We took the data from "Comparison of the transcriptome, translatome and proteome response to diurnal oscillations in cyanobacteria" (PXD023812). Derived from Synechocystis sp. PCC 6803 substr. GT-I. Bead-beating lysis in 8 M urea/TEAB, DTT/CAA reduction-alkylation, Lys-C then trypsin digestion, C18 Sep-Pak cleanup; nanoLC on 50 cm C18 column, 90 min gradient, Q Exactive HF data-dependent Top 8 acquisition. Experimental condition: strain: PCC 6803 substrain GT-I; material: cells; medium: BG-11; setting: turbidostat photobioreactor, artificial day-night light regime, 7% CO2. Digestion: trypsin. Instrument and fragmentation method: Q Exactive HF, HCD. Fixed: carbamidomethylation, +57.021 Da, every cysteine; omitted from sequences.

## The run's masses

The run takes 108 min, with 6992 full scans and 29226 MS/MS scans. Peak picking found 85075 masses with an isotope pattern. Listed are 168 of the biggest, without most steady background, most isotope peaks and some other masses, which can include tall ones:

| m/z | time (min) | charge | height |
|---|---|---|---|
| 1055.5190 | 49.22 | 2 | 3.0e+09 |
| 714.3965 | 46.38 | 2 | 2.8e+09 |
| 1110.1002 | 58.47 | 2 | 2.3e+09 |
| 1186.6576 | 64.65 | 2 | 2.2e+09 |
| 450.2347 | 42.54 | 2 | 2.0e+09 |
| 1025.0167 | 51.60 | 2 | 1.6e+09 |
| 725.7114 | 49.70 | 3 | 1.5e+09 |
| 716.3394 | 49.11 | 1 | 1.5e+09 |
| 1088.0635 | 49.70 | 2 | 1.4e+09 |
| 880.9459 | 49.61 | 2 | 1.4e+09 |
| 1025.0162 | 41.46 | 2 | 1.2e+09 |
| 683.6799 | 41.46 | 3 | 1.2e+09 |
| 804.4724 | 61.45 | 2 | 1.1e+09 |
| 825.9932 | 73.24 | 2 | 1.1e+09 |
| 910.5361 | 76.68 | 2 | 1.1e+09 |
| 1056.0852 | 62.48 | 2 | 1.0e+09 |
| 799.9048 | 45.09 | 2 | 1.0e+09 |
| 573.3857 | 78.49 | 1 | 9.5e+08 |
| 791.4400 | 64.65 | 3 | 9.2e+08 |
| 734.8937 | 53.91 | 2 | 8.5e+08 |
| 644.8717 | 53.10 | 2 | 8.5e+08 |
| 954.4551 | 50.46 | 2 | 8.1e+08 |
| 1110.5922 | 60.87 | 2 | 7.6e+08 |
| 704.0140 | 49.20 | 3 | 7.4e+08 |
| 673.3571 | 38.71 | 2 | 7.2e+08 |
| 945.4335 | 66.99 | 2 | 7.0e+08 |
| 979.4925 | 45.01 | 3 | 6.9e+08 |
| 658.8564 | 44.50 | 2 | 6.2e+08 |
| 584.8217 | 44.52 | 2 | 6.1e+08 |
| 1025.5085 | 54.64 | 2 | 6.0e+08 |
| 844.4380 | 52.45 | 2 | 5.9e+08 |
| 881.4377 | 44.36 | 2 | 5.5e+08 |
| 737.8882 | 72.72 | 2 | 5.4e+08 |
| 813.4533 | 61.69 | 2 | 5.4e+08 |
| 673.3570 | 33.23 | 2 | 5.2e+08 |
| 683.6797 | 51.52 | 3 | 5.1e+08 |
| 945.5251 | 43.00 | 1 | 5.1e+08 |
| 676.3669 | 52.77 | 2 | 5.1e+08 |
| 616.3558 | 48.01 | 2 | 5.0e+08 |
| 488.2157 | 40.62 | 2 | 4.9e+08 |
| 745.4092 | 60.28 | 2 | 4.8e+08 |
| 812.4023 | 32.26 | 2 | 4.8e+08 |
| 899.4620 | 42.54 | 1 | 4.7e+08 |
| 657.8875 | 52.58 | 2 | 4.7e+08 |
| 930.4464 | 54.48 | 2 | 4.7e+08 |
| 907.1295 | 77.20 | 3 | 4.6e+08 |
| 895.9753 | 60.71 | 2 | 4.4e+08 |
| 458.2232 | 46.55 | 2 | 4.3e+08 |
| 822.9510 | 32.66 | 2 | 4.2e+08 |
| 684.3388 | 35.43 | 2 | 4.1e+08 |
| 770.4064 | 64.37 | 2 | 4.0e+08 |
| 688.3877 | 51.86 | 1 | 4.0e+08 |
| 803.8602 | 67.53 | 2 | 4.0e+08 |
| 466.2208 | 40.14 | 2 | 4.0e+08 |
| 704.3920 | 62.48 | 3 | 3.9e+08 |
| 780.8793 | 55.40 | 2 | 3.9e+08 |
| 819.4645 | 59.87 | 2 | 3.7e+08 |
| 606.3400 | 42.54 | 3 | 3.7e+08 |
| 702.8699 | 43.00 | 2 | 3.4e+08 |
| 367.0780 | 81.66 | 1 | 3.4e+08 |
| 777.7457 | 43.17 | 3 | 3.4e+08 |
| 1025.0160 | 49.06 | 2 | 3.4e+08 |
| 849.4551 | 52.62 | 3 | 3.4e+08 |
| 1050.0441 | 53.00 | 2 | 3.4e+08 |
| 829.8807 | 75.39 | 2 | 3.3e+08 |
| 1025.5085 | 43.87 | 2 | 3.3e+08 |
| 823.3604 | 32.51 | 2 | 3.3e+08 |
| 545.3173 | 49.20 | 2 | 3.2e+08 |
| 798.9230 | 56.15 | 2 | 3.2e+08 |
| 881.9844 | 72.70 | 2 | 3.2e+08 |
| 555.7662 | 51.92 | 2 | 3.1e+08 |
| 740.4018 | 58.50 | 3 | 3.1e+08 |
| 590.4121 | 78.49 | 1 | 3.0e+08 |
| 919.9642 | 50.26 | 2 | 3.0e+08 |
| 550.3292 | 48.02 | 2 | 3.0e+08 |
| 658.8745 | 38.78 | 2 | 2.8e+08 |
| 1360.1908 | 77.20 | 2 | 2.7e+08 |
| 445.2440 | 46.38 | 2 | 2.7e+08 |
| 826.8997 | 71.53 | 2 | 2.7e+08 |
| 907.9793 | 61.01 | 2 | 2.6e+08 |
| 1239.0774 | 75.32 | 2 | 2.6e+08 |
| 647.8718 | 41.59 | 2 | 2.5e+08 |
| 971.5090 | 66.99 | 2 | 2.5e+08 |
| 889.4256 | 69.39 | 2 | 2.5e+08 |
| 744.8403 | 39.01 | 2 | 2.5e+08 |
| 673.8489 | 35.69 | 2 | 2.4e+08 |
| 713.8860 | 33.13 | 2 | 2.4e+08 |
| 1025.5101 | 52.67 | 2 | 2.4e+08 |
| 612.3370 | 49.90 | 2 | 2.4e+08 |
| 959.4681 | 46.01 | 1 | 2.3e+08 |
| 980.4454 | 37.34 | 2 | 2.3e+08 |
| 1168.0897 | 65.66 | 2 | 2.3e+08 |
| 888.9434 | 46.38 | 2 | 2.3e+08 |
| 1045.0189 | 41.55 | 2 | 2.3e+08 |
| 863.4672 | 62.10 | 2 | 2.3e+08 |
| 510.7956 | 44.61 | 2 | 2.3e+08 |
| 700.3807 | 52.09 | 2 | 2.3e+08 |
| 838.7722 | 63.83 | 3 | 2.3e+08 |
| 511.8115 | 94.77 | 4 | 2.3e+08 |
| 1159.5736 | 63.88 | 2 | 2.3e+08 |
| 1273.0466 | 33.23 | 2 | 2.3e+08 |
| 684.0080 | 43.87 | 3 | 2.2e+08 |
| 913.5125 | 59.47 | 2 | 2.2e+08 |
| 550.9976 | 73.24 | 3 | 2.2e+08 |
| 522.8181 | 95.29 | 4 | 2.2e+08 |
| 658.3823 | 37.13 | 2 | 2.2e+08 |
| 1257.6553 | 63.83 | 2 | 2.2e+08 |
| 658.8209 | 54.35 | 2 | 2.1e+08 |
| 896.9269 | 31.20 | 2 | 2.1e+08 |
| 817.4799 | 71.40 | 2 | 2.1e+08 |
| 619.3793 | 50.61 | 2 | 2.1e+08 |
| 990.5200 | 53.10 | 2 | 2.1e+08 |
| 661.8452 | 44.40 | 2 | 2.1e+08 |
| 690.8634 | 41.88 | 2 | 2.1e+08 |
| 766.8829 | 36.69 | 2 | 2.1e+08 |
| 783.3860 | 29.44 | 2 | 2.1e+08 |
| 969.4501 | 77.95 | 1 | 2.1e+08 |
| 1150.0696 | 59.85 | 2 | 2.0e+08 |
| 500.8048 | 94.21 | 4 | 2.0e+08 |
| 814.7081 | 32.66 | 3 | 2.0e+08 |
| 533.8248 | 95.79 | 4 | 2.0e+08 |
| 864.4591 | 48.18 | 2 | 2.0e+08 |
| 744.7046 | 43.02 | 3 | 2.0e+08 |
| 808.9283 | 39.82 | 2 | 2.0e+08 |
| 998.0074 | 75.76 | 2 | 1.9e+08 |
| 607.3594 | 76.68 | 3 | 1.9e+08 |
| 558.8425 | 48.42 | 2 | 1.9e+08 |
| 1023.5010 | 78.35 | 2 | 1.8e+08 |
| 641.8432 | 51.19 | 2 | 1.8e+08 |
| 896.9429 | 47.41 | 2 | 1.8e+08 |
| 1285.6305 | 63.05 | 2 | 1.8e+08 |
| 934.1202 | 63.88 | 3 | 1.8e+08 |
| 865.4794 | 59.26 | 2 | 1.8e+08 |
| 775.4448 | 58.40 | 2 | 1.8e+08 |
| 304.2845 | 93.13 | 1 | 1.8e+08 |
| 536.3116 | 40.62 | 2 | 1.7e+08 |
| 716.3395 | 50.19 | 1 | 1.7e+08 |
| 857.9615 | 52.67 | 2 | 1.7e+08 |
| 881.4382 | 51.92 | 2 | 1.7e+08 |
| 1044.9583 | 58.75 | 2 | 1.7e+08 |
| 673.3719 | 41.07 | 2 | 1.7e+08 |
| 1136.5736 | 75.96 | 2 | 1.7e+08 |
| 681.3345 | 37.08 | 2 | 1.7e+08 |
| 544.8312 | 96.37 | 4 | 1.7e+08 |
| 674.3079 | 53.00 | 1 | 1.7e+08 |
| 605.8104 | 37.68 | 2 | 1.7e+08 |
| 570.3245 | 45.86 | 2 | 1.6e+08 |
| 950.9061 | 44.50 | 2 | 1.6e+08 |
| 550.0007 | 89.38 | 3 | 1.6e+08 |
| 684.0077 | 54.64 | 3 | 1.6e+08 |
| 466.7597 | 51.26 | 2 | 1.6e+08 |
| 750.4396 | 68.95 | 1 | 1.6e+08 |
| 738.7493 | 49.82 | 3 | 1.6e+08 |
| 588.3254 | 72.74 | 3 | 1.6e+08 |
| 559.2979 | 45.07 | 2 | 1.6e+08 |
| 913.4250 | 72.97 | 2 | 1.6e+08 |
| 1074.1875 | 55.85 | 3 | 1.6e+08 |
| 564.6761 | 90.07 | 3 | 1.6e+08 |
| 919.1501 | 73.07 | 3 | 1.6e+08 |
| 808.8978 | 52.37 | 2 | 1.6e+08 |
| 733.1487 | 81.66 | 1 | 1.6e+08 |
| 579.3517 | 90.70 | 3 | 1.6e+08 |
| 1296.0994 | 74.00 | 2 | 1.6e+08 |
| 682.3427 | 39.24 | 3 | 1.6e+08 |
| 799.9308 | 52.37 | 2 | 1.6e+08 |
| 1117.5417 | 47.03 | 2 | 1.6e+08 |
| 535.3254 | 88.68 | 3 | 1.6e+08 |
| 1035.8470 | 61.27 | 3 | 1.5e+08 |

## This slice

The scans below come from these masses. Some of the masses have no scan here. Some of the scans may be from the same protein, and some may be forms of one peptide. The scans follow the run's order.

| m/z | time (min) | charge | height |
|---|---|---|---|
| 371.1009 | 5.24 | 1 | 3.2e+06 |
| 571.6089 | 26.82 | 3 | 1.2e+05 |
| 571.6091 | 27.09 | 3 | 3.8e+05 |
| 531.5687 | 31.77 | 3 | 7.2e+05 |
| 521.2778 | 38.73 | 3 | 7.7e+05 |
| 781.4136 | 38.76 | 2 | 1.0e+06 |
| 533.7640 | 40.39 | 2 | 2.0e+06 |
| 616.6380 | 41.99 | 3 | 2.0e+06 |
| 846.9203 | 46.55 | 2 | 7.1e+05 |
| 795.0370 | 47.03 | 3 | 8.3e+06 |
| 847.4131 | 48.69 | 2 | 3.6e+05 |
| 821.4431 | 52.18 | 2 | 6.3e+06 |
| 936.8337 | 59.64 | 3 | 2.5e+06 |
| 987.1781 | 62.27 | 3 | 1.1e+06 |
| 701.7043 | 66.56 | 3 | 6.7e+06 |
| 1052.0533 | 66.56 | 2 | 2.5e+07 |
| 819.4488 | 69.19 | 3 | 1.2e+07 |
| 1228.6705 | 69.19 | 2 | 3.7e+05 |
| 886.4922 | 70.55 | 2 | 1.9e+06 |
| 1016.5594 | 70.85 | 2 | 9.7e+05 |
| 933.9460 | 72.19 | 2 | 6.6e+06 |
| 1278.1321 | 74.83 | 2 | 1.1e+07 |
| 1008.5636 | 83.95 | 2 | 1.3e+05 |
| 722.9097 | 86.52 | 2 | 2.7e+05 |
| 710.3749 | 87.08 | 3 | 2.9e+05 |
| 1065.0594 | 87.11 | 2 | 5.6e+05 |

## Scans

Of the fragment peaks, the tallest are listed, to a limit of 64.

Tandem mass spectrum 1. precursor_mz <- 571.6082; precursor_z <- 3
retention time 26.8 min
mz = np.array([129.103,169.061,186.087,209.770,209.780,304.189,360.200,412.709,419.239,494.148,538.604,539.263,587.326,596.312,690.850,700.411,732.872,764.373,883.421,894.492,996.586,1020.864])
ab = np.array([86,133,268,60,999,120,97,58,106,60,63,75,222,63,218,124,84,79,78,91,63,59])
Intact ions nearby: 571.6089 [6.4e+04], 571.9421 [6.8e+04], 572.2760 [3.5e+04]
Assignment: GQM[Oxidation]GNSEVGHLNLGAGR - high, 90%
Protein: 2,3-bisphosphoglycerate-independent phosphoglycerate mutase (gpmI, P74507)
Peak assignments: b2-NH3 = 169.061 | b2 = 186.087 | y4 = 360.200 | y8++ = 419.239 | y6 = 587.326 | y12-H2O++ = 596.312 | y14++ = 690.850 | y7 = 700.411 | y15++ = 764.373 | y9 = 894.492

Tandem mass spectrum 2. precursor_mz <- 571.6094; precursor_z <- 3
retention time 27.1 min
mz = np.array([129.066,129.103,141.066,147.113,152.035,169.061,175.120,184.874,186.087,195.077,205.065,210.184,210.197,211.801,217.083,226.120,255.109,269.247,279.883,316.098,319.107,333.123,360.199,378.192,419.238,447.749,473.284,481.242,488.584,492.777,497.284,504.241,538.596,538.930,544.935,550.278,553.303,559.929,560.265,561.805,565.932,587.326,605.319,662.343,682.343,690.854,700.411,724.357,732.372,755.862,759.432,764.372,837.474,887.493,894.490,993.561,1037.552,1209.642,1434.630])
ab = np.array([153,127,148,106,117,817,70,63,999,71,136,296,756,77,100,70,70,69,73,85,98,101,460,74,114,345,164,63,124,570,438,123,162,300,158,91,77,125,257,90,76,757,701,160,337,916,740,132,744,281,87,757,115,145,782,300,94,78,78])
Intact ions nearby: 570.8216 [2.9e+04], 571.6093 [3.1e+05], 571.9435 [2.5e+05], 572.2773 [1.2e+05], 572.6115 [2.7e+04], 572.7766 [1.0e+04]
Same precursor as scan 1 and at about the same time. The peaks in common include scan 1's b2, y4, y6, y7, y8++, y9, y14++ and y15++.
Assignment: GQM[Oxidation]GNSEVGHLNLGAGR - very high, 99%
Protein: 2,3-bisphosphoglycerate-independent phosphoglycerate mutase (gpmI, P74507)
Peak assignments: int. GA = 129.066 | b2-NH3 = 169.061 | y1 = 175.120 | b2 = 186.087 | int. M[Oxidation]G = 205.065 | int. SE = 217.083 | b3-NH3 = 316.098 | int. M[Oxidation]GN = 319.107 | b3 = 333.123 | y4 = 360.199 | y8++ = 419.238 | y9++ = 447.749 | y5 = 473.284 | y10++ = 497.284 | precursor-CH4SO+++ = 550.278 | y11++ = 561.805 | precursor-NH3+++ = 565.932 | y6 = 587.326 | y12++ = 605.319 | y13++ = 662.343 | y14-NH3++ = 682.343 | y14++ = 690.854 | y7 = 700.411 | y15-CH4SO++ = 732.372 | y15-NH3++ = 755.862 | y15++ = 764.372 | y8 = 837.474 | y9 = 894.490 | y10 = 993.561 | y12 = 1209.642

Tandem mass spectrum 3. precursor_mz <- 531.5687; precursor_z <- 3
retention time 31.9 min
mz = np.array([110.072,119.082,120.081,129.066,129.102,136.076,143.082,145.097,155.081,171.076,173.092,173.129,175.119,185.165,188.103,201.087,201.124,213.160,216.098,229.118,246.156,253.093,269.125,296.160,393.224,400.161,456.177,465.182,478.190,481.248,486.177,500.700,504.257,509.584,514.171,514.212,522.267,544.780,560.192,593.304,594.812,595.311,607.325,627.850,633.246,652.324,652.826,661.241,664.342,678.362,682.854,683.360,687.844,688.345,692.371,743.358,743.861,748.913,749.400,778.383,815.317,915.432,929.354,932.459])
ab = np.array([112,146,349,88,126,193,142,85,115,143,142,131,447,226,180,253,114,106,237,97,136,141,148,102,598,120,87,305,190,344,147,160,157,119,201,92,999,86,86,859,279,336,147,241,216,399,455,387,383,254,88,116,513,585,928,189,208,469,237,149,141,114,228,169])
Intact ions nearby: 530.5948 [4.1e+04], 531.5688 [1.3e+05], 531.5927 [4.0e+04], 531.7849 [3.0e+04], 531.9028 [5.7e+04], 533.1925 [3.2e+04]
Assignment: TCDHFPGNAAEFAR - very high, 99%
Protein: Adenylosuccinate synthetase (purA, P73290)
Peak assignments: immonium H = 110.072 | immonium F = 120.081 | y1 = 175.119 | y2 = 246.156 | int. PGN = 269.125 | y3 = 393.224 | int. DHF = 400.161 | b8-H2O++ = 456.177 | b8++ = 465.182 | a4 = 486.177 | b9++ = 500.700 | y4-H2O = 504.257 | b4 = 514.171 | y4 = 522.267 | int. CDHF = 560.192 | y5 = 593.304 | a5 = 633.246 | b5 = 661.241 | y6 = 664.342 | y7 = 778.383 | b7 = 815.317 | y9-NH3 = 915.432 | b8 = 929.354 | y9 = 932.459

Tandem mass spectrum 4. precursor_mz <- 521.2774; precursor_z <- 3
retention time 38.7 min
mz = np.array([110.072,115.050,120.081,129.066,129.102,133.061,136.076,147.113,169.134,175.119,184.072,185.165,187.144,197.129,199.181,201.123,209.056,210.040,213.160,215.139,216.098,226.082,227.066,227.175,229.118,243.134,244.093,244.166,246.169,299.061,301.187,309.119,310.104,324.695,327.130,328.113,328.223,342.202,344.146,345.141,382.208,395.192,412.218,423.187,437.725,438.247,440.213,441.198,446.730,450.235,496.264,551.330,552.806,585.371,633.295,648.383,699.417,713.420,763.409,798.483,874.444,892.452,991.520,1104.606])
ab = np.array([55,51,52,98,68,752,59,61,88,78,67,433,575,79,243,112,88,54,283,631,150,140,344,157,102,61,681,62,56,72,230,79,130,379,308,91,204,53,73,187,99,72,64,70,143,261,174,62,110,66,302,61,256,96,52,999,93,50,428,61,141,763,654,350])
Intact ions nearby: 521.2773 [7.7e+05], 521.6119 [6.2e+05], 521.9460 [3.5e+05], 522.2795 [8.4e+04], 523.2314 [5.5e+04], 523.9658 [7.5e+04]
Assignment: DQTIIVEDPIHGPK - very high, 99%
Protein: Adenylosuccinate synthetase (purA, P73290)
Peak assignments: immonium H = 110.072 | y1-H2O = 129.102 | y1 = 147.113 | int. IV-CO = 185.165 | int. TI-CO = 187.144 | int. TI-H2O = 197.129 | int. II-CO = 199.181 | int. VE-CO = 201.123 | int. IV = 213.160 | int. TI = 215.139 | a2 = 216.098 | b2-H2O = 226.082 | b2-NH3 = 227.066 | int. II = 227.175 | int. VE = 229.118 | b2 = 244.093 | y2 = 244.166 | y3 = 301.187 | y6++ = 324.695 | b3-H2O = 327.130 | b3-NH3 = 328.113 | int. TII = 328.223 | int. IVE = 342.202 | int. VED = 344.146 | b3 = 345.141 | y7++ = 382.208 | y8-H2O++ = 437.725 | y4 = 438.247 | b4-H2O = 440.213 | b4-NH3 = 441.198 | y8++ = 446.730 | y9++ = 496.264 | y5 = 551.330 | y10++ = 552.806 | y6 = 648.383 | y7 = 763.409 | y8-H2O = 874.444 | y8 = 892.452 | y9 = 991.520 | y10 = 1104.606

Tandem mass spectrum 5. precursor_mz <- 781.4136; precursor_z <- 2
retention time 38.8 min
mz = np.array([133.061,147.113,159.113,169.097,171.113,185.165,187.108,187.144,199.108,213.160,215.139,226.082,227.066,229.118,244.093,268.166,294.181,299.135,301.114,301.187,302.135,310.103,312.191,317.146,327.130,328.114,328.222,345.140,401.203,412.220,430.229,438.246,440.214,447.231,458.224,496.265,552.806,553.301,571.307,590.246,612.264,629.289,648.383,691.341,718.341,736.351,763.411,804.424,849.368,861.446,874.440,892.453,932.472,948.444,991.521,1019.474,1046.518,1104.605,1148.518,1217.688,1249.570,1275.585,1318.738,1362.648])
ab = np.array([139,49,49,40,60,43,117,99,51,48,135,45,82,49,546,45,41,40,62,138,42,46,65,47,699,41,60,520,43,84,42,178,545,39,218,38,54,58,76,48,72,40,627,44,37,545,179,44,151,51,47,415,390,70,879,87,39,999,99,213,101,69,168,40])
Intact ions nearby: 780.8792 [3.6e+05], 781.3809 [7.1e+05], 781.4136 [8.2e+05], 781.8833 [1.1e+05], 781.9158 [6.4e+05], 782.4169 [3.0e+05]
The same neutral mass as scan 4, in a different charge state and at about the same time. Shared peaks include that scan's y4, y6, y7, y8, y9, y9++, y10 and y10++.
Assignment: DQTIIVEDPIHGPK - very high, 99%
Protein: Adenylosuccinate synthetase (purA, P73290)
Peak assignments: y1 = 147.113 | int. IV-CO = 185.165 | int. TI-CO = 187.144 | int. IV = 213.160 | int. TI = 215.139 | b2-H2O = 226.082 | b2-NH3 = 227.066 | int. VE = 229.118 | b2 = 244.093 | y3 = 301.187 | a3 = 317.146 | b3-H2O = 327.130 | b3-NH3 = 328.114 | int. TII = 328.222 | b3 = 345.140 | a4 = 430.229 | y4 = 438.246 | b4-H2O = 440.214 | b4 = 458.224 | y9++ = 496.265 | y10++ = 552.806 | b5-H2O = 553.301 | b5 = 571.307 | y6 = 648.383 | y7 = 763.411 | y8-H2O = 874.440 | y8 = 892.453 | y9 = 991.521 | y10 = 1104.605 | y11 = 1217.688 | y12 = 1318.738

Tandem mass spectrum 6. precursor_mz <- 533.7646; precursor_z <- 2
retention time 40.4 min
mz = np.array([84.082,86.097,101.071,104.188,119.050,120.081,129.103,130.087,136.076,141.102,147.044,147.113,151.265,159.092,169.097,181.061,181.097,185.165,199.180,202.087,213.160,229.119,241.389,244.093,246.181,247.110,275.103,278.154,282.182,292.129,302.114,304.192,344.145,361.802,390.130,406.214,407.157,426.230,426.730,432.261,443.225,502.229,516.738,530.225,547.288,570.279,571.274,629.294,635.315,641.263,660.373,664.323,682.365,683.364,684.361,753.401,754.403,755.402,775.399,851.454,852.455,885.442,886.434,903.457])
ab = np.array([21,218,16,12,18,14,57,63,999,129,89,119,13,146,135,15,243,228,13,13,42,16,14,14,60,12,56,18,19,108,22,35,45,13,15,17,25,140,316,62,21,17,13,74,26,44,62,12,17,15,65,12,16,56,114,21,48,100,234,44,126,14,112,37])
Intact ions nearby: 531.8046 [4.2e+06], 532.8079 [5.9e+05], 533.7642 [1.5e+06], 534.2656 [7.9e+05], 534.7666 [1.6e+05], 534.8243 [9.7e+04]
Assignment: YQDLDWVK - very high, 99%
Protein: Sll0886 protein (sll0886, Q55362)
Peak assignments: immonium K-NH3 = 84.082 | immonium L/I = 86.097 | immonium Q = 101.071 | y1-H2O = 129.103 | y1-NH3 = 130.087 | immonium Y = 136.076 | y1 = 147.113 | immonium W = 159.092 | int. DL = 229.119 | int. QD = 244.093 | y2 = 246.181 | b2-NH3 = 275.103 | b2 = 292.129 | int. DW = 302.114 | int. DLD = 344.145 | b3-NH3 = 390.130 | b3 = 407.157 | y3 = 432.261 | y7-H2O++ = 443.225 | b4-H2O = 502.229 | int. DLDW = 530.225 | y4 = 547.288 | y5 = 660.373 | y6 = 775.399 | y7-H2O = 885.442 | y7-NH3 = 886.434 | y7 = 903.457

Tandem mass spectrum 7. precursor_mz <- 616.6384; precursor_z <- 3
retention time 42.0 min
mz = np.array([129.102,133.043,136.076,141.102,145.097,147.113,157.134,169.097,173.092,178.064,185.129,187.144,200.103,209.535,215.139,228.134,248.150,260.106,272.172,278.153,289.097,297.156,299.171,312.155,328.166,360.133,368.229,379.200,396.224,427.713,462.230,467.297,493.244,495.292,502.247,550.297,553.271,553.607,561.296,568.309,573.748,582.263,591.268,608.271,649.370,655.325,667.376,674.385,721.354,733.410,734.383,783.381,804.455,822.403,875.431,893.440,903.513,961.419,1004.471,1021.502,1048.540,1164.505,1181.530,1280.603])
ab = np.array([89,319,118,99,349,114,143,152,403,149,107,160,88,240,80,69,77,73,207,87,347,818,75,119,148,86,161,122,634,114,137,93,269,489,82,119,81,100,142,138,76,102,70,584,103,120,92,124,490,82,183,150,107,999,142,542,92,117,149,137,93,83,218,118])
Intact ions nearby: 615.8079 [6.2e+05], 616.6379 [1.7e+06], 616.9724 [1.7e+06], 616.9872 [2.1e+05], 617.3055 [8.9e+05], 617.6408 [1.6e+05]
Assignment: ATPAQVVCQATIDNTMK - very high, 99%
Protein: Sll0167 protein (sll0167, Q55561)
Peak assignments: y1-H2O = 129.102 | immonium C(cam) = 133.043 | int. PA-CO = 141.102 | a2 = 145.097 | y1 = 147.113 | int. PA = 169.097 | b2 = 173.092 | int. TI-CO = 187.144 | int. AQ = 200.103 | int. TI = 215.139 | int. QV = 228.134 | int. VC = 260.106 | y2 = 278.153 | int. CQ = 289.097 | int. PAQ = 297.156 | int. AQV = 299.171 | int. CQA = 360.133 | y3 = 379.200 | int. PAQV = 396.224 | y4 = 493.244 | int. PAQVV = 495.292 | y9-H2O++ = 502.247 | b6-H2O = 550.297 | b6 = 568.309 | y10-H2O++ = 582.263 | y10++ = 591.268 | y5 = 608.271 | b7-H2O = 649.370 | int. PAQVVC = 655.325 | b7 = 667.376 | y6 = 721.354 | y7 = 822.403 | y8-H2O = 875.431 | y8 = 893.440 | y9-NH3 = 1004.471 | y9 = 1021.502 | y10-NH3 = 1164.505 | y10 = 1181.530 | y11 = 1280.603

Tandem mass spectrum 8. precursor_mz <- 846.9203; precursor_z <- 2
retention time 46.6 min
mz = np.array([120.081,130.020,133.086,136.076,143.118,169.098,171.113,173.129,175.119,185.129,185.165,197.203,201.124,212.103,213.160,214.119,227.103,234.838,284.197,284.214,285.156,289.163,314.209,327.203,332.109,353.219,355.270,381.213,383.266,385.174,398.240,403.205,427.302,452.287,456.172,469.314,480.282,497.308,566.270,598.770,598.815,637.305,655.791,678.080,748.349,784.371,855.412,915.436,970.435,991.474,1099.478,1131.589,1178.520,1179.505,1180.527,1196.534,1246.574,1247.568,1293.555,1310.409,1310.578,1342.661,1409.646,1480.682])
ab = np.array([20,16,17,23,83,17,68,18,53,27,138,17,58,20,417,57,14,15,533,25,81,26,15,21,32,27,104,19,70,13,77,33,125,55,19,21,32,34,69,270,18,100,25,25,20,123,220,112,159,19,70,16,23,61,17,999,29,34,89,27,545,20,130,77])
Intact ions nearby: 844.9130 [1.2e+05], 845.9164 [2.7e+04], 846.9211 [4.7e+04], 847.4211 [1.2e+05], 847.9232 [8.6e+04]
Assignment: VLAVNPEDAFAYNNR - very high, 99%
Protein: Sll0886 protein (sll0886, Q55362)
Peak assignments: immonium F = 120.081 | immonium Y = 136.076 | int. AV-CO = 143.118 | int. AV = 171.113 | y1 = 175.119 | int. LA = 185.129 | a2 = 185.165 | int. NP = 212.103 | b2 = 213.160 | int. VN = 214.119 | int. PE = 227.103 | b3 = 284.197 | int. AVN = 285.156 | y2 = 289.163 | a4 = 355.270 | b4 = 383.266 | int. LAVN = 398.240 | y3 = 403.205 | int. NPED = 456.172 | a5 = 469.314 | b5-NH3 = 480.282 | b5 = 497.308 | y4 = 566.270 | y10++ = 598.770 | y5 = 637.305 | y11++ = 655.791 | y6 = 784.371 | y7 = 855.412 | y8 = 970.435 | y9 = 1099.478 | y10-H2O = 1178.520 | y10-NH3 = 1179.505 | y10 = 1196.534 | y11-NH3 = 1293.555 | y11 = 1310.578 | y12 = 1409.646 | y13 = 1480.682

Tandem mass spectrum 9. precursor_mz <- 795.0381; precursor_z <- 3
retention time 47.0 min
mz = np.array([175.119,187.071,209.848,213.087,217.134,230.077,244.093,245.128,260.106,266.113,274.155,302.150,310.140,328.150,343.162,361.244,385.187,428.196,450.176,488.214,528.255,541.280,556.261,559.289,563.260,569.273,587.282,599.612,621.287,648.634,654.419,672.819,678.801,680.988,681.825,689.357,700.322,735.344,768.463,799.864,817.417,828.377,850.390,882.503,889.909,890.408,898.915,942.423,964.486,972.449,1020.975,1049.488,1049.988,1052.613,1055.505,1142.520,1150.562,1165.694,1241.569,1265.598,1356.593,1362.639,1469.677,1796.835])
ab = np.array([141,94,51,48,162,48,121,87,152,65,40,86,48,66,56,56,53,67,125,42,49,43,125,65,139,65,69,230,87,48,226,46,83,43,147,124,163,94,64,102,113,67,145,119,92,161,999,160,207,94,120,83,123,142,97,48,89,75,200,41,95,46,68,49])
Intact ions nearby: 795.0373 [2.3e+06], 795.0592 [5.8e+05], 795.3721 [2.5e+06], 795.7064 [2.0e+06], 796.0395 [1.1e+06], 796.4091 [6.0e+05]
Assignment: VGEGPFPTELDGELNQHLCDR - very high, 99%
Protein: Adenylosuccinate synthetase (purA, P73290)
Peak assignments: y1 = 175.119 | int. GE = 187.071 | int. PF-CO = 217.134 | int. GEG = 244.093 | int. PF = 245.128 | int. GPF = 302.150 | int. PTE-H2O = 310.140 | int. PTE = 328.150 | b4 = 343.162 | y3 = 450.176 | y8++ = 528.255 | int. PTELD = 556.261 | a6 = 559.289 | y4 = 563.260 | b6-H2O = 569.273 | b6 = 587.282 | y10++ = 621.287 | y11++ = 678.801 | y5 = 700.322 | y12++ = 735.344 | y13++ = 799.864 | y6 = 828.377 | y14++ = 850.390 | y15-H2O++ = 889.909 | y15-NH3++ = 890.408 | y15++ = 898.915 | y7 = 942.423 | y16++ = 972.449 | y17++ = 1020.975 | y18++ = 1049.488 | y18++ isotope = 1049.988 | y8 = 1055.505 | y10 = 1241.569 | y11 = 1356.593 | y12 = 1469.677 | y15 = 1796.835

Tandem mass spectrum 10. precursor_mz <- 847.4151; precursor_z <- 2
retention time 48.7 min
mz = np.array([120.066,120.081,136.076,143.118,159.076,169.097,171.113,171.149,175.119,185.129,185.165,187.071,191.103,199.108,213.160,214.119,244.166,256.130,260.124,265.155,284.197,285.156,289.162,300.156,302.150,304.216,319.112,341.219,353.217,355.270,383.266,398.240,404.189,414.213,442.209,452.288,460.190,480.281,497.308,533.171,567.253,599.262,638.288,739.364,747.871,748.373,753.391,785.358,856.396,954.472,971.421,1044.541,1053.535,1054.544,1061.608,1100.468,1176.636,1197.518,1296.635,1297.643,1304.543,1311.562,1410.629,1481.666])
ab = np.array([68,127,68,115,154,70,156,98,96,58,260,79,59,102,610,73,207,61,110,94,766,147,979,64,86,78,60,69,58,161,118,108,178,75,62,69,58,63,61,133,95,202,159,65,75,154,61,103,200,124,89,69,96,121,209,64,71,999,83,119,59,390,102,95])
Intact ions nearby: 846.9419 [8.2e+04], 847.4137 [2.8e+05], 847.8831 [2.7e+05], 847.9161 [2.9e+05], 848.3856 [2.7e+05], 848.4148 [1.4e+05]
Against scan 8, this peptide measures about 0.99 Da heavier. The peaks in common include scan 8's b2, b3, b4, b5, y1 and y2. Moved by the same mass: scan 8's y3 to 404.189, y4 to 567.253, y5 to 638.288, y6 to 785.358, y7 to 856.396.
Assignment: VLAVNPEDAFAYN[Deamidated]NR - very high, 98%
Protein: Sll0886 protein (sll0886, Q55362)
Peak assignments: immonium F = 120.081 | immonium Y = 136.076 | int. AV-CO = 143.118 | int. DA-CO = 159.076 | int. AV = 171.113 | y1 = 175.119 | int. LA = 185.129 | a2 = 185.165 | int. DA = 187.071 | b2 = 213.160 | int. VN = 214.119 | b3 = 284.197 | int. AVN = 285.156 | y2 = 289.162 | a4 = 355.270 | b4 = 383.266 | int. LAVN = 398.240 | y3 = 404.189 | b5-NH3 = 480.281 | b5 = 497.308 | y4 = 567.253 | y10++ = 599.262 | y5 = 638.288 | y6 = 785.358 | y7 = 856.396 | y8 = 971.421 | y9 = 1100.468 | y10 = 1197.518 | y11 = 1311.562 | y12 = 1410.629 | y13 = 1481.666

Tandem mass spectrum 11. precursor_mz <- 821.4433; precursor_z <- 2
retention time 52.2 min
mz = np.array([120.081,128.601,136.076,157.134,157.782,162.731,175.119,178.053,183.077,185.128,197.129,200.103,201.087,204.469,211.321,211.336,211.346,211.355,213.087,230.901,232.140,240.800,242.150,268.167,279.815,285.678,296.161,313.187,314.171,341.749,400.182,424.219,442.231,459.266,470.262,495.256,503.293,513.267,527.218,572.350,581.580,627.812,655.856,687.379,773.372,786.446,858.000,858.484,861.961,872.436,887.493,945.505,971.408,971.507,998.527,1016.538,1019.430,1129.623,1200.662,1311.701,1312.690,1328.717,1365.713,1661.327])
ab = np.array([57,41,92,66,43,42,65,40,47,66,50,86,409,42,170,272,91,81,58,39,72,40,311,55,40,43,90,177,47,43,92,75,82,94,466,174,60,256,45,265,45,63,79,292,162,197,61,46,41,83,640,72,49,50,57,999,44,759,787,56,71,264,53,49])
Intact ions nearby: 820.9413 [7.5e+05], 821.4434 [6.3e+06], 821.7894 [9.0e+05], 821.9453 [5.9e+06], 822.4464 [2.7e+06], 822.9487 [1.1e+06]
Assignment: EAIQAIETVDLNLGR - very high, 99%
Protein: 2,3-bisphosphoglycerate-independent phosphoglycerate mutase (gpmI, P74507)
Peak assignments: int. AI-CO = 157.134 | y1 = 175.119 | b2-H2O = 183.077 | int. AI = 185.128 | int. QA = 200.103 | b2 = 201.087 | y2 = 232.140 | int. IQ = 242.150 | b3-H2O = 296.161 | int. AIQ = 313.187 | b3 = 314.171 | b4-H2O = 424.219 | b4 = 442.231 | y4 = 459.266 | b5-H2O = 495.256 | b5 = 513.267 | y5 = 572.350 | y12-H2O++ = 655.856 | y6 = 687.379 | y7 = 786.446 | y8 = 887.493 | y9-H2O = 998.527 | y9 = 1016.538 | y10 = 1129.623 | y11 = 1200.662 | y12-NH3 = 1311.701 | y12 = 1328.717

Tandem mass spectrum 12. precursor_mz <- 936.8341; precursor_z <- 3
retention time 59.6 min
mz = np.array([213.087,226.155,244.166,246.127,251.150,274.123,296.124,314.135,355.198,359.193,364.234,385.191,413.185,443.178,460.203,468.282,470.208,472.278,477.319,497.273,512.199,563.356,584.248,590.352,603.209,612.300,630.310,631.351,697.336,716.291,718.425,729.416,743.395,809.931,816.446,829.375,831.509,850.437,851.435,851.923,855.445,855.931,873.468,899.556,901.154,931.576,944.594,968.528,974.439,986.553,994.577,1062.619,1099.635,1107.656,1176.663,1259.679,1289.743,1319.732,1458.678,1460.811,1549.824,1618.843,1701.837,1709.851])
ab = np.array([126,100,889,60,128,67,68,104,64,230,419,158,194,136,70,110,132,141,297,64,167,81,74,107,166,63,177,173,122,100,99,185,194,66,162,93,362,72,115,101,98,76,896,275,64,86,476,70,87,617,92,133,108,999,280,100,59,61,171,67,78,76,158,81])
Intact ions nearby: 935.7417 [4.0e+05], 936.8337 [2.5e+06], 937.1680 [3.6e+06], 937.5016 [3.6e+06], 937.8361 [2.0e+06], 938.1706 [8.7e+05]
Assignment: LHLIPSGILYPDTECIIGSGTVIDPK - very high, 99%
Protein: Adenylosuccinate synthetase (purA, P73290)
Peak assignments: int. PD = 213.087 | y2-H2O = 226.155 | y2 = 244.166 | int. CI-CO = 246.127 | b2 = 251.150 | int. CI = 274.123 | int. PDT-H2O = 296.124 | int. PDT = 314.135 | int. IPSG = 355.198 | y3 = 359.193 | b3 = 364.234 | int. PDTE = 443.178 | int. PSGIL = 468.282 | y4 = 472.278 | b4 = 477.319 | int. PDTEC = 603.209 | int. PDTECI = 716.291 | b7 = 718.425 | y7 = 729.416 | y8 = 816.446 | b8 = 831.509 | y9 = 873.468 | b9 = 944.594 | y10 = 986.553 | y11 = 1099.635 | b10 = 1107.656 | y12 = 1259.679 | b12 = 1319.732 | b14 = 1549.824 | y16 = 1701.837 | b15 = 1709.851

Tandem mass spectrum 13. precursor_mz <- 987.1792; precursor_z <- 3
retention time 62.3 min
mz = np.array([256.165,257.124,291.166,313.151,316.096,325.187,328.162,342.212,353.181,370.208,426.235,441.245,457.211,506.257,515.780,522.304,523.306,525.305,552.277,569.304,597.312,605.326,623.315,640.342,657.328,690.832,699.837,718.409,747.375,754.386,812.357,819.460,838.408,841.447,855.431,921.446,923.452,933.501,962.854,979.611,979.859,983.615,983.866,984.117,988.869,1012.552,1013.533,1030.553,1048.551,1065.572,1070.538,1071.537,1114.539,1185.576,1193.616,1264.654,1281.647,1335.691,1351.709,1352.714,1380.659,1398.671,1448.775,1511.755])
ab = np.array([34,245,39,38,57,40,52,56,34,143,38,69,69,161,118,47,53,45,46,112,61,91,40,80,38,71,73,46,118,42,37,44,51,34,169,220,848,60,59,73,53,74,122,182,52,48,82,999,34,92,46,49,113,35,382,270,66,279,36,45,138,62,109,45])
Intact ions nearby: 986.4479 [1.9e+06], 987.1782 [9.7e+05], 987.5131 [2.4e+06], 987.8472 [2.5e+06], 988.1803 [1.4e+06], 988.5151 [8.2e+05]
Assignment: ANAIAQANTPIMDSLIAAYPNTLVNTSGK - very high, 99%
Protein: 2,3-bisphosphoglycerate-independent phosphoglycerate mutase (gpmI, P74507)
Peak assignments: int. AIA = 256.165 | b3 = 257.124 | y3 = 291.166 | int. NTP = 313.151 | a4 = 342.212 | b4-NH3 = 353.181 | b4 = 370.208 | int. NTPI = 426.235 | b5 = 441.245 | int. PIMD = 457.211 | y5 = 506.257 | y10++ = 515.780 | int. PNTLV = 525.305 | b6-NH3 = 552.277 | b6 = 569.304 | y11++ = 597.312 | y6 = 605.326 | b7-NH3 = 623.315 | b7 = 640.342 | int. PIMDSL = 657.328 | y7 = 718.409 | b8 = 754.386 | y8 = 819.460 | b9-NH3 = 838.408 | b9 = 855.431 | y9 = 933.501 | y10-H2O = 1012.552 | y10-NH3 = 1013.533 | y10 = 1030.553 | b11-NH3 = 1048.551 | b11 = 1065.572 | y11 = 1193.616 | y12 = 1264.654 | y13 = 1335.691 | b14-H2O = 1380.659 | b14 = 1398.671 | y14 = 1448.775 | b15 = 1511.755

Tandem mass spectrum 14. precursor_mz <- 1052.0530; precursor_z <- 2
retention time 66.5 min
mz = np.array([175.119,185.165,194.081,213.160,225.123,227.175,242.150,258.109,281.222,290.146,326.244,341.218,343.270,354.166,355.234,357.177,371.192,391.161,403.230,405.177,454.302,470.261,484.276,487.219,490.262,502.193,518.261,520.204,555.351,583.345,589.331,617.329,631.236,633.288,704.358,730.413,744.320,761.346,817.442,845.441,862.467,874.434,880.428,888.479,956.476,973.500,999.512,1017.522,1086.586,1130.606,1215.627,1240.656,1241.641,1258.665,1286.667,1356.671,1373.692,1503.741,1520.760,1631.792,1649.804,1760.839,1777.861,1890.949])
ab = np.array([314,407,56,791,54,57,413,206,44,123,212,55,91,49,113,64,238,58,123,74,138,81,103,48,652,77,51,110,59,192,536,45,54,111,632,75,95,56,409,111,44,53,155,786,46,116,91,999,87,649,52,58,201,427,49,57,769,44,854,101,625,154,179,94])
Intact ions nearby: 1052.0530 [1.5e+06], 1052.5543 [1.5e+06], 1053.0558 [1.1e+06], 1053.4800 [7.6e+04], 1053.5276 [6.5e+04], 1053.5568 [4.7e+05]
Assignment: VLLQEFDQLEALDVSLDR - very high, 99%
Protein: Adenylosuccinate synthetase (purA, P73290)
Peak assignments: y1 = 175.119 | a2 = 185.165 | b2 = 213.160 | int. LL = 227.175 | int. LQ = 242.150 | int. QE = 258.109 | y2 = 290.146 | b3 = 326.244 | int. LLQ = 355.234 | int. DQL = 357.177 | int. LQE = 371.192 | int. FDQ = 391.161 | y3 = 403.230 | int. QEF = 405.177 | b4 = 454.302 | int. LLQE = 484.276 | y4 = 490.262 | int. LQEF = 518.261 | int. QEFD = 520.204 | a5 = 555.351 | b5 = 583.345 | y5 = 589.331 | y6 = 704.358 | b6 = 730.413 | y7 = 817.442 | b7 = 845.441 | y15-H2O++ = 880.428 | y8 = 888.479 | b8-NH3 = 956.476 | b8 = 973.500 | y9-H2O = 999.512 | y9 = 1017.522 | b9 = 1086.586 | y10 = 1130.606 | b10 = 1215.627 | y11-H2O = 1240.656 | y11-NH3 = 1241.641 | y11 = 1258.665 | b11 = 1286.667 | y12-NH3 = 1356.671 | y12 = 1373.692 | y13-NH3 = 1503.741 | y13 = 1520.760 | y14-H2O = 1631.792 | y14 = 1649.804 | y15-NH3 = 1760.839 | y15 = 1777.861 | y16 = 1890.949

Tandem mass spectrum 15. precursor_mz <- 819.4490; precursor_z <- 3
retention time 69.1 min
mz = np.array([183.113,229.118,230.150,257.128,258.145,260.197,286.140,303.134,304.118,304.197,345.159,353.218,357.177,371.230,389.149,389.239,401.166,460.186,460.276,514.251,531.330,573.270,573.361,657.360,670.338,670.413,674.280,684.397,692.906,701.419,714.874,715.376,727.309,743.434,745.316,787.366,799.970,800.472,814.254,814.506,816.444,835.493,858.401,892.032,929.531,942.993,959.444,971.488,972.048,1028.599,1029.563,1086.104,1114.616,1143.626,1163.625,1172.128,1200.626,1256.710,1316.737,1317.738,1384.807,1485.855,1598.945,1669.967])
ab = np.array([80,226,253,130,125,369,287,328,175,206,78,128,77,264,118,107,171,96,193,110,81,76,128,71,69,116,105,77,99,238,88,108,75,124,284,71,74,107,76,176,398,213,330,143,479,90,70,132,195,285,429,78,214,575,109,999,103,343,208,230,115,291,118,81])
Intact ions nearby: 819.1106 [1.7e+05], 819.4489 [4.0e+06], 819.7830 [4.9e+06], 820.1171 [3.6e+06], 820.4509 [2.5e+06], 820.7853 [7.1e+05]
Assignment: IN[Deamidated]GLDCLAITKLDVLDQLAEIK - very high, 99%
Protein: Adenylosuccinate synthetase (purA, P73290)
Peak assignments: b2 = 229.118 | int. TK = 230.150 | a3 = 258.145 | y2 = 260.197 | b3 = 286.140 | int. CLA = 345.159 | int. LDQ = 357.177 | y3-H2O = 371.230 | int. LDC = 389.149 | y3 = 389.239 | int. N[Deamidated]GLD = 401.166 | int. DCLA = 460.186 | y4 = 460.276 | b5 = 514.251 | y5 = 573.361 | b12++ = 657.360 | b6 = 674.280 | y6-NH3 = 684.397 | y12++ = 692.906 | y6 = 701.419 | b13++ = 714.874 | b13++ isotope = 715.376 | y13++ = 743.434 | b7 = 787.366 | y14++ = 799.970 | y14++ isotope = 800.472 | y7 = 816.444 | y15++ = 835.493 | b8 = 858.401 | y16++ = 892.032 | y8 = 929.531 | b9 = 971.488 | y17++ = 972.048 | y9 = 1028.599 | y18++ = 1029.563 | y19++ = 1086.104 | y20++ = 1114.616 | y10 = 1143.626 | y21++ = 1172.128 | b11 = 1200.626 | y11 = 1256.710 | y12 = 1384.807 | y13 = 1485.855 | y14 = 1598.945 | y15 = 1669.967

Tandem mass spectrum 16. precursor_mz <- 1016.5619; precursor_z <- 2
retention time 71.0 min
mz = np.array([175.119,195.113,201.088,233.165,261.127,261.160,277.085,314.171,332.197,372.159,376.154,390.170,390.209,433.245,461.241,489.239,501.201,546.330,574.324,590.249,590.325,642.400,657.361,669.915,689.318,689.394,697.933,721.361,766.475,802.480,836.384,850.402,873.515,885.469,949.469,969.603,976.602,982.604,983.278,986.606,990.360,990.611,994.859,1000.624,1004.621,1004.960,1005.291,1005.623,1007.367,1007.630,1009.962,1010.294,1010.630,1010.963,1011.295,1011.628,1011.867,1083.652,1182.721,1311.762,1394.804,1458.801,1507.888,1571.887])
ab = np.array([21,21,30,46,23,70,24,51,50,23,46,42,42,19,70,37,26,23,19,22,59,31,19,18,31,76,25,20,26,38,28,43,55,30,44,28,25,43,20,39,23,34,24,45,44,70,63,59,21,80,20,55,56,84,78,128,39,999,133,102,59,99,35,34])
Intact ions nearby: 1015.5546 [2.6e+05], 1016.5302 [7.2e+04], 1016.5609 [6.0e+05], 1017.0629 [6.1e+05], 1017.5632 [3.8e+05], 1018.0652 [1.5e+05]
Assignment: FLAELM[Oxidation]EVPIAIVSLGASR - very high, 99%
Protein: Adenylosuccinate synthetase (purA, P73290)
Peak assignments: y1 = 175.119 | int. AE = 201.088 | a2 = 233.165 | int. LM[Oxidation] = 261.127 | b2 = 261.160 | int. M[Oxidation]E = 277.085 | int. LAE = 314.171 | b3 = 332.197 | int. ELM[Oxidation]-H2O = 372.159 | int. M[Oxidation]EV = 376.154 | int. ELM[Oxidation] = 390.170 | y4 = 390.209 | a4 = 433.245 | b4 = 461.241 | int. LM[Oxidation]EV = 489.239 | a5 = 546.330 | b5 = 574.324 | y6 = 590.325 | b6-CH4SO = 657.361 | y7 = 689.394 | b6 = 721.361 | y8 = 802.480 | b7 = 850.402 | y9 = 873.515 | b8-CH4SO = 885.469 | b8 = 949.469 | y10 = 986.606 | y11 = 1083.652 | y12 = 1182.721 | y13 = 1311.762 | y14-CH4SO = 1394.804 | y14 = 1458.801 | y15-CH4SO = 1507.888 | y15 = 1571.887

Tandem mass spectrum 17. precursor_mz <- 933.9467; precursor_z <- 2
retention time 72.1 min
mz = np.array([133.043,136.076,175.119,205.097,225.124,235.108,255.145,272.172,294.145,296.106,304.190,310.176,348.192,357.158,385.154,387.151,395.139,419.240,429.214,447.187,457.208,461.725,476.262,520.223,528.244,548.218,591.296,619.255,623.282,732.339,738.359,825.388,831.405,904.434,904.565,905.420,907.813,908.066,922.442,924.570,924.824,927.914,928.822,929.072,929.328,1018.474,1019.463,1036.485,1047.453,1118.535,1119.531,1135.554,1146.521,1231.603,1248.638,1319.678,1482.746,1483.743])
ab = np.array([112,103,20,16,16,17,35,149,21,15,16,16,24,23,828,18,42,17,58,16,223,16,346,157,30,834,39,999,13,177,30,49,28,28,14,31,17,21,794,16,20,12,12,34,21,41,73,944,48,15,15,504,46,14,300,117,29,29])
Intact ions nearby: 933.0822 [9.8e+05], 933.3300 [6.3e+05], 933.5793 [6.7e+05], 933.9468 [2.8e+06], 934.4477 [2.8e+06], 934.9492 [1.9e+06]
Assignment: [Gln->pyro-Glu]-QLCYALVNPSFDGFPR - very high, 99%
Protein: 2,3-bisphosphoglycerate-independent phosphoglycerate mutase (gpmI, P74507)
Peak assignments: immonium C(cam) = 133.043 | immonium Y = 136.076 | y1 = 175.119 | int. GF = 205.097 | b2 = 225.124 | int. YA = 235.108 | y2-NH3 = 255.145 | y2 = 272.172 | int. YAL = 348.192 | a3 = 357.158 | b3 = 385.154 | int. CYA = 395.139 | y3 = 419.240 | int. PSFD = 447.187 | y8++ = 461.725 | y4 = 476.262 | a4 = 520.223 | b4 = 548.218 | b5 = 619.255 | b6 = 732.339 | y6 = 738.359 | y7 = 825.388 | b7 = 831.405 | y8-H2O = 904.434 | y8-NH3 = 905.420 | y8 = 922.442 | y9-H2O = 1018.474 | y9-NH3 = 1019.463 | y9 = 1036.485 | y10-NH3 = 1118.535 | y10-NH3 isotope = 1119.531 | y10 = 1135.554 | y11-NH3 = 1231.603 | y11 = 1248.638 | y12 = 1319.678 | y13 = 1482.746 | y13 isotope = 1483.743

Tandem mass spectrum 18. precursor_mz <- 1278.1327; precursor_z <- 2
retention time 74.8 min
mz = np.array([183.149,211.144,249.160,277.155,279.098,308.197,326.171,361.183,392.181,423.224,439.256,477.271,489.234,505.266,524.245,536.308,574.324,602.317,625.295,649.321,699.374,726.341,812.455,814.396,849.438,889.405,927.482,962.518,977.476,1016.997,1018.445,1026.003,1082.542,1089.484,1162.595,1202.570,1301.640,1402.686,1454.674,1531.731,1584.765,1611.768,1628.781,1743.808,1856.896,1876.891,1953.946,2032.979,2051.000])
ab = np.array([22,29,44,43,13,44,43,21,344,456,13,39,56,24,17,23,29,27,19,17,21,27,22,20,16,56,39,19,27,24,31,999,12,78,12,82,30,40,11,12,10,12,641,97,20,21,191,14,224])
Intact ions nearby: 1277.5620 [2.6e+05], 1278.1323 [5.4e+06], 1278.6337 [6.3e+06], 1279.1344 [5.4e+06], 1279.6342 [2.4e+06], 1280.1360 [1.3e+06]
Assignment: LYDLPPLDPETVIAEYTTYADR - very high, 99%
Protein: Adenylosuccinate synthetase (purA, P73290)
Peak assignments: int. LP-CO = 183.149 | int. LP = 211.144 | a2 = 249.160 | b2 = 277.155 | int. YD = 279.098 | int. LPP = 308.197 | int. DLP = 326.171 | y3 = 361.183 | b3 = 392.181 | int. DLPP = 423.224 | a4 = 477.271 | int. YDLP = 489.234 | b4 = 505.266 | y4 = 524.245 | a5 = 574.324 | b5 = 602.317 | y5 = 625.295 | int. PPLDPE = 649.321 | b6 = 699.374 | y6 = 726.341 | b7 = 812.455 | y7 = 889.405 | b8 = 927.482 | y17++ = 977.476 | y18-H2O++ = 1016.997 | y8 = 1018.445 | y18++ = 1026.003 | y19++ = 1082.542 | y9 = 1089.484 | y10 = 1202.570 | y11 = 1301.640 | y12 = 1402.686 | y13 = 1531.731 | y14-NH3 = 1611.768 | y14 = 1628.781 | y15 = 1743.808 | y16 = 1856.896 | y17 = 1953.946 | y18-H2O = 2032.979 | y18 = 2051.000

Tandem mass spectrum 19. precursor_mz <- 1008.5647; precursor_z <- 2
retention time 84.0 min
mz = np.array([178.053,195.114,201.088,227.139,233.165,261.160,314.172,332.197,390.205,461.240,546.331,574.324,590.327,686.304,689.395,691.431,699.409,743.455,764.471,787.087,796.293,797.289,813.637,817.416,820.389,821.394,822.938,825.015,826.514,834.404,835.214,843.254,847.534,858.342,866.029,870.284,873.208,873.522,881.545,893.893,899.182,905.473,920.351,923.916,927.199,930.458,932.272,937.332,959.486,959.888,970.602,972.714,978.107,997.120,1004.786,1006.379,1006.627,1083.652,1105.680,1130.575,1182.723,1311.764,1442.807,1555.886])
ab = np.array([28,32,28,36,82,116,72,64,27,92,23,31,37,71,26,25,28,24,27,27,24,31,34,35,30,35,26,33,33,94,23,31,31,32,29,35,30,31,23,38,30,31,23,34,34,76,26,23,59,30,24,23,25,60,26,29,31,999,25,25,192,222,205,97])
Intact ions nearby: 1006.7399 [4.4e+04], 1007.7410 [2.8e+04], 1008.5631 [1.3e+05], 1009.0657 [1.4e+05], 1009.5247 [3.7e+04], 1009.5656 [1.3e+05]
Compared with scan 16, the neutral mass is about 15.99 Da lighter. The peaks in common include that scan's b4, b5, y6, y7, y9, y11, y12 and y13. Shifted by that mass: that scan's b7 to 834.404, y14 to 1442.807, y15 to 1555.886.
Assignment: FLAELMEVPIAIVSLGASR - very high, 99%
Protein: Adenylosuccinate synthetase (purA, P73290)
Peak assignments: int. AE = 201.088 | a2 = 233.165 | b2 = 261.160 | int. LAE = 314.172 | b3 = 332.197 | b4 = 461.240 | a5 = 546.331 | b5 = 574.324 | y6 = 590.327 | y7 = 689.395 | b7 = 834.404 | y9 = 873.522 | y11 = 1083.652 | y12 = 1182.723 | y13 = 1311.764 | y14 = 1442.807 | y15 = 1555.886

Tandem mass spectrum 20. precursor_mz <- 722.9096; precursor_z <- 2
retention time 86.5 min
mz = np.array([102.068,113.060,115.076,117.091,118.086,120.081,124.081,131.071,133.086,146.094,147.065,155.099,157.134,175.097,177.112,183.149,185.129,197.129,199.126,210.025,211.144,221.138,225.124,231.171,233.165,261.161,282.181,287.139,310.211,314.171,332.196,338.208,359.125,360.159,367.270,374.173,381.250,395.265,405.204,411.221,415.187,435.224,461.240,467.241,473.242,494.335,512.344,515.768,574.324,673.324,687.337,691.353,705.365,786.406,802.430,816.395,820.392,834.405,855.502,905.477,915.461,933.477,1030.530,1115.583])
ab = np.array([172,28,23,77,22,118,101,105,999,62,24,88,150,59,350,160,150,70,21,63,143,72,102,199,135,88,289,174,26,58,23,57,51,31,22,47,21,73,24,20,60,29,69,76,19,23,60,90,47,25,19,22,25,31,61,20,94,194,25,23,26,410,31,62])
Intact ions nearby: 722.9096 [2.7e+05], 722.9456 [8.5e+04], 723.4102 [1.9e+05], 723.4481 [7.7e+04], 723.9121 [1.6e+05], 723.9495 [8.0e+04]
Relative to scan 19, the neutral mass is about 571.31 Da lighter. Recurring here: that scan's b2, b3, b4, b5 and b7. Moved by the same mass: scan 19's y7 to 118.086 (y1 here), y11 to 512.344 (y5 here).
Assignment: FLAELMEVPIAIV - very high, 99%
Protein: Adenylosuccinate synthetase (purA, P73290)
Peak assignments: y1 = 118.086 | immonium F = 120.081 | y2 = 231.171 | a2 = 233.165 | b2 = 261.161 | int. PIA = 282.181 | int. VPI = 310.211 | int. LAE = 314.171 | b3 = 332.196 | int. MEV = 360.159 | int. ELM = 374.173 | int. VPIA = 381.250 | int. PIAI = 395.265 | b4 = 461.240 | int. LMEV = 473.242 | y5 = 512.344 | b5 = 574.324 | b6 = 705.365 | b7-H2O = 816.395 | b7 = 834.405 | a8 = 905.477 | b8-H2O = 915.461 | b8 = 933.477 | b9 = 1030.530

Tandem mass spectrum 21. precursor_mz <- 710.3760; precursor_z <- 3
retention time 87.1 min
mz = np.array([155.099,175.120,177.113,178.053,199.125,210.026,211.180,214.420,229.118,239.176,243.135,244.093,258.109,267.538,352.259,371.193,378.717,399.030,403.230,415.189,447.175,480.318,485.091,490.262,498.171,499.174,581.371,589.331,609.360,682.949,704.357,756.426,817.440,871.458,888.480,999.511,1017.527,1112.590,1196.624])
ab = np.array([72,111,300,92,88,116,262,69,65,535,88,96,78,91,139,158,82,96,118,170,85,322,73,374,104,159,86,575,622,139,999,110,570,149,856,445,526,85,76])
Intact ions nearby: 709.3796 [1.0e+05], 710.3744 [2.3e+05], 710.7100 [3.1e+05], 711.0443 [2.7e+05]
Relative to scan 14, this peptide measures about 26.01 Da heavier. Shared peaks include scan 14's y1, y3, y4, y5, y6, y7, y8 and y9. Moved by the same mass: scan 14's b2 to 239.176, b3 to 352.259, b4 to 480.318, b5 to 609.360, b6 to 756.426.
Assignment: [Delta:H(2)C(2)]-VLLQEFDQLEALDVSLDR - high, 90%
Protein: Adenylosuccinate synthetase (purA, P73290)
Peak assignments: y1 = 175.120 | a2 = 211.180 | int. LD = 229.118 | b2 = 239.176 | int. LE = 243.135 | int. DQ = 244.093 | int. QE = 258.109 | b3 = 352.259 | int. LQE = 371.193 | y3 = 403.230 | b4 = 480.318 | y4 = 490.262 | y5 = 589.331 | b5 = 609.360 | y6 = 704.357 | b6 = 756.426 | y7 = 817.440 | b7 = 871.458 | y8 = 888.480 | b8 = 999.511 | y9 = 1017.527 | b9 = 1112.590

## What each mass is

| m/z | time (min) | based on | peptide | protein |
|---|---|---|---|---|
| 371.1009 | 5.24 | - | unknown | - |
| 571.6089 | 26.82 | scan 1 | GQM[Oxidation]GNSEVGHLNLGAGR | gpmI |
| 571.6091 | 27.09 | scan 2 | GQM[Oxidation]GNSEVGHLNLGAGR | gpmI |
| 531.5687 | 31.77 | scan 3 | TCDHFPGNAAEFAR | purA |
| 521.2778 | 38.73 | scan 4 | DQTIIVEDPIHGPK | purA |
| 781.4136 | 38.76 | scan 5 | DQTIIVEDPIHGPK | purA |
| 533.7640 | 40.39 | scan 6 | YQDLDWVK | Sll0886 protein (Q55362) |
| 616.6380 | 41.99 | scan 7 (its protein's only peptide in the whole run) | ATPAQVVCQATIDNTMK | Sll0167 protein (Q55561) (rests on one peptide) |
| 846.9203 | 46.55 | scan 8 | VLAVNPEDAFAYNNR | Sll0886 protein (Q55362) |
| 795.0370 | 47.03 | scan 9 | VGEGPFPTELDGELNQHLCDR | purA |
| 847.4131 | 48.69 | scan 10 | VLAVNPEDAFAYN[Deamidated]NR | Sll0886 protein (Q55362) |
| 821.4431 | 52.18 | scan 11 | EAIQAIETVDLNLGR | gpmI |
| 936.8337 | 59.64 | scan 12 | LHLIPSGILYPDTECIIGSGTVIDPK | purA |
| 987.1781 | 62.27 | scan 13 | ANAIAQANTPIMDSLIAAYPNTLVNTSGK | gpmI |
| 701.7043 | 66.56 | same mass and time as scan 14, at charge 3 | VLLQEFDQLEALDVSLDR | purA |
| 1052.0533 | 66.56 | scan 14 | VLLQEFDQLEALDVSLDR | purA |
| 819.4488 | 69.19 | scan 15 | IN[Deamidated]GLDCLAITKLDVLDQLAEIK | purA |
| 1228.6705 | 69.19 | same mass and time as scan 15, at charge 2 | IN[Deamidated]GLDCLAITKLDVLDQLAEIK | purA |
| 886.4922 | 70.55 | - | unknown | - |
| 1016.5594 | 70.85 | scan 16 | FLAELM[Oxidation]EVPIAIVSLGASR | purA |
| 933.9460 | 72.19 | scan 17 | [Gln->pyro-Glu]-QLCYALVNPSFDGFPR | gpmI |
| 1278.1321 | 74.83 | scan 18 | LYDLPPLDPETVIAEYTTYADR | purA |
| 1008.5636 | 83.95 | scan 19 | FLAELMEVPIAIVSLGASR | purA |
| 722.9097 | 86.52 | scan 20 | FLAELMEVPIAIV | purA |
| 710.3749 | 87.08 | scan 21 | [Delta:H(2)C(2)]-VLLQEFDQLEALDVSLDR | purA |
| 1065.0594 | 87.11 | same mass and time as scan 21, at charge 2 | [Delta:H(2)C(2)]-VLLQEFDQLEALDVSLDR | purA |

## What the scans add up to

- Scans 1, 2, 11, 13 and 17: 4 peptides of 2,3-bisphosphoglycerate-independent phosphoglycerate mutase (gpmI, P74507). These scans cover residues 25-53, 60-76, 264-279 and 408-422 of its 532 residues.
- Scans 3, 4, 5, 9, 12, 14, 15, 16, 18, 19, 20 and 21: 9 peptides of Adenylosuccinate synthetase (purA, P73290). These scans cover residues 53-96, 175-196, 273-293, 321-342, 353-366 and 400-432 of its 444 residues.
- Scans 6, 8 and 10: 2 peptides of Sll0886 protein (sll0886, Q55362). These scans cover residues 143-157 and 252-259 of its 279 residues.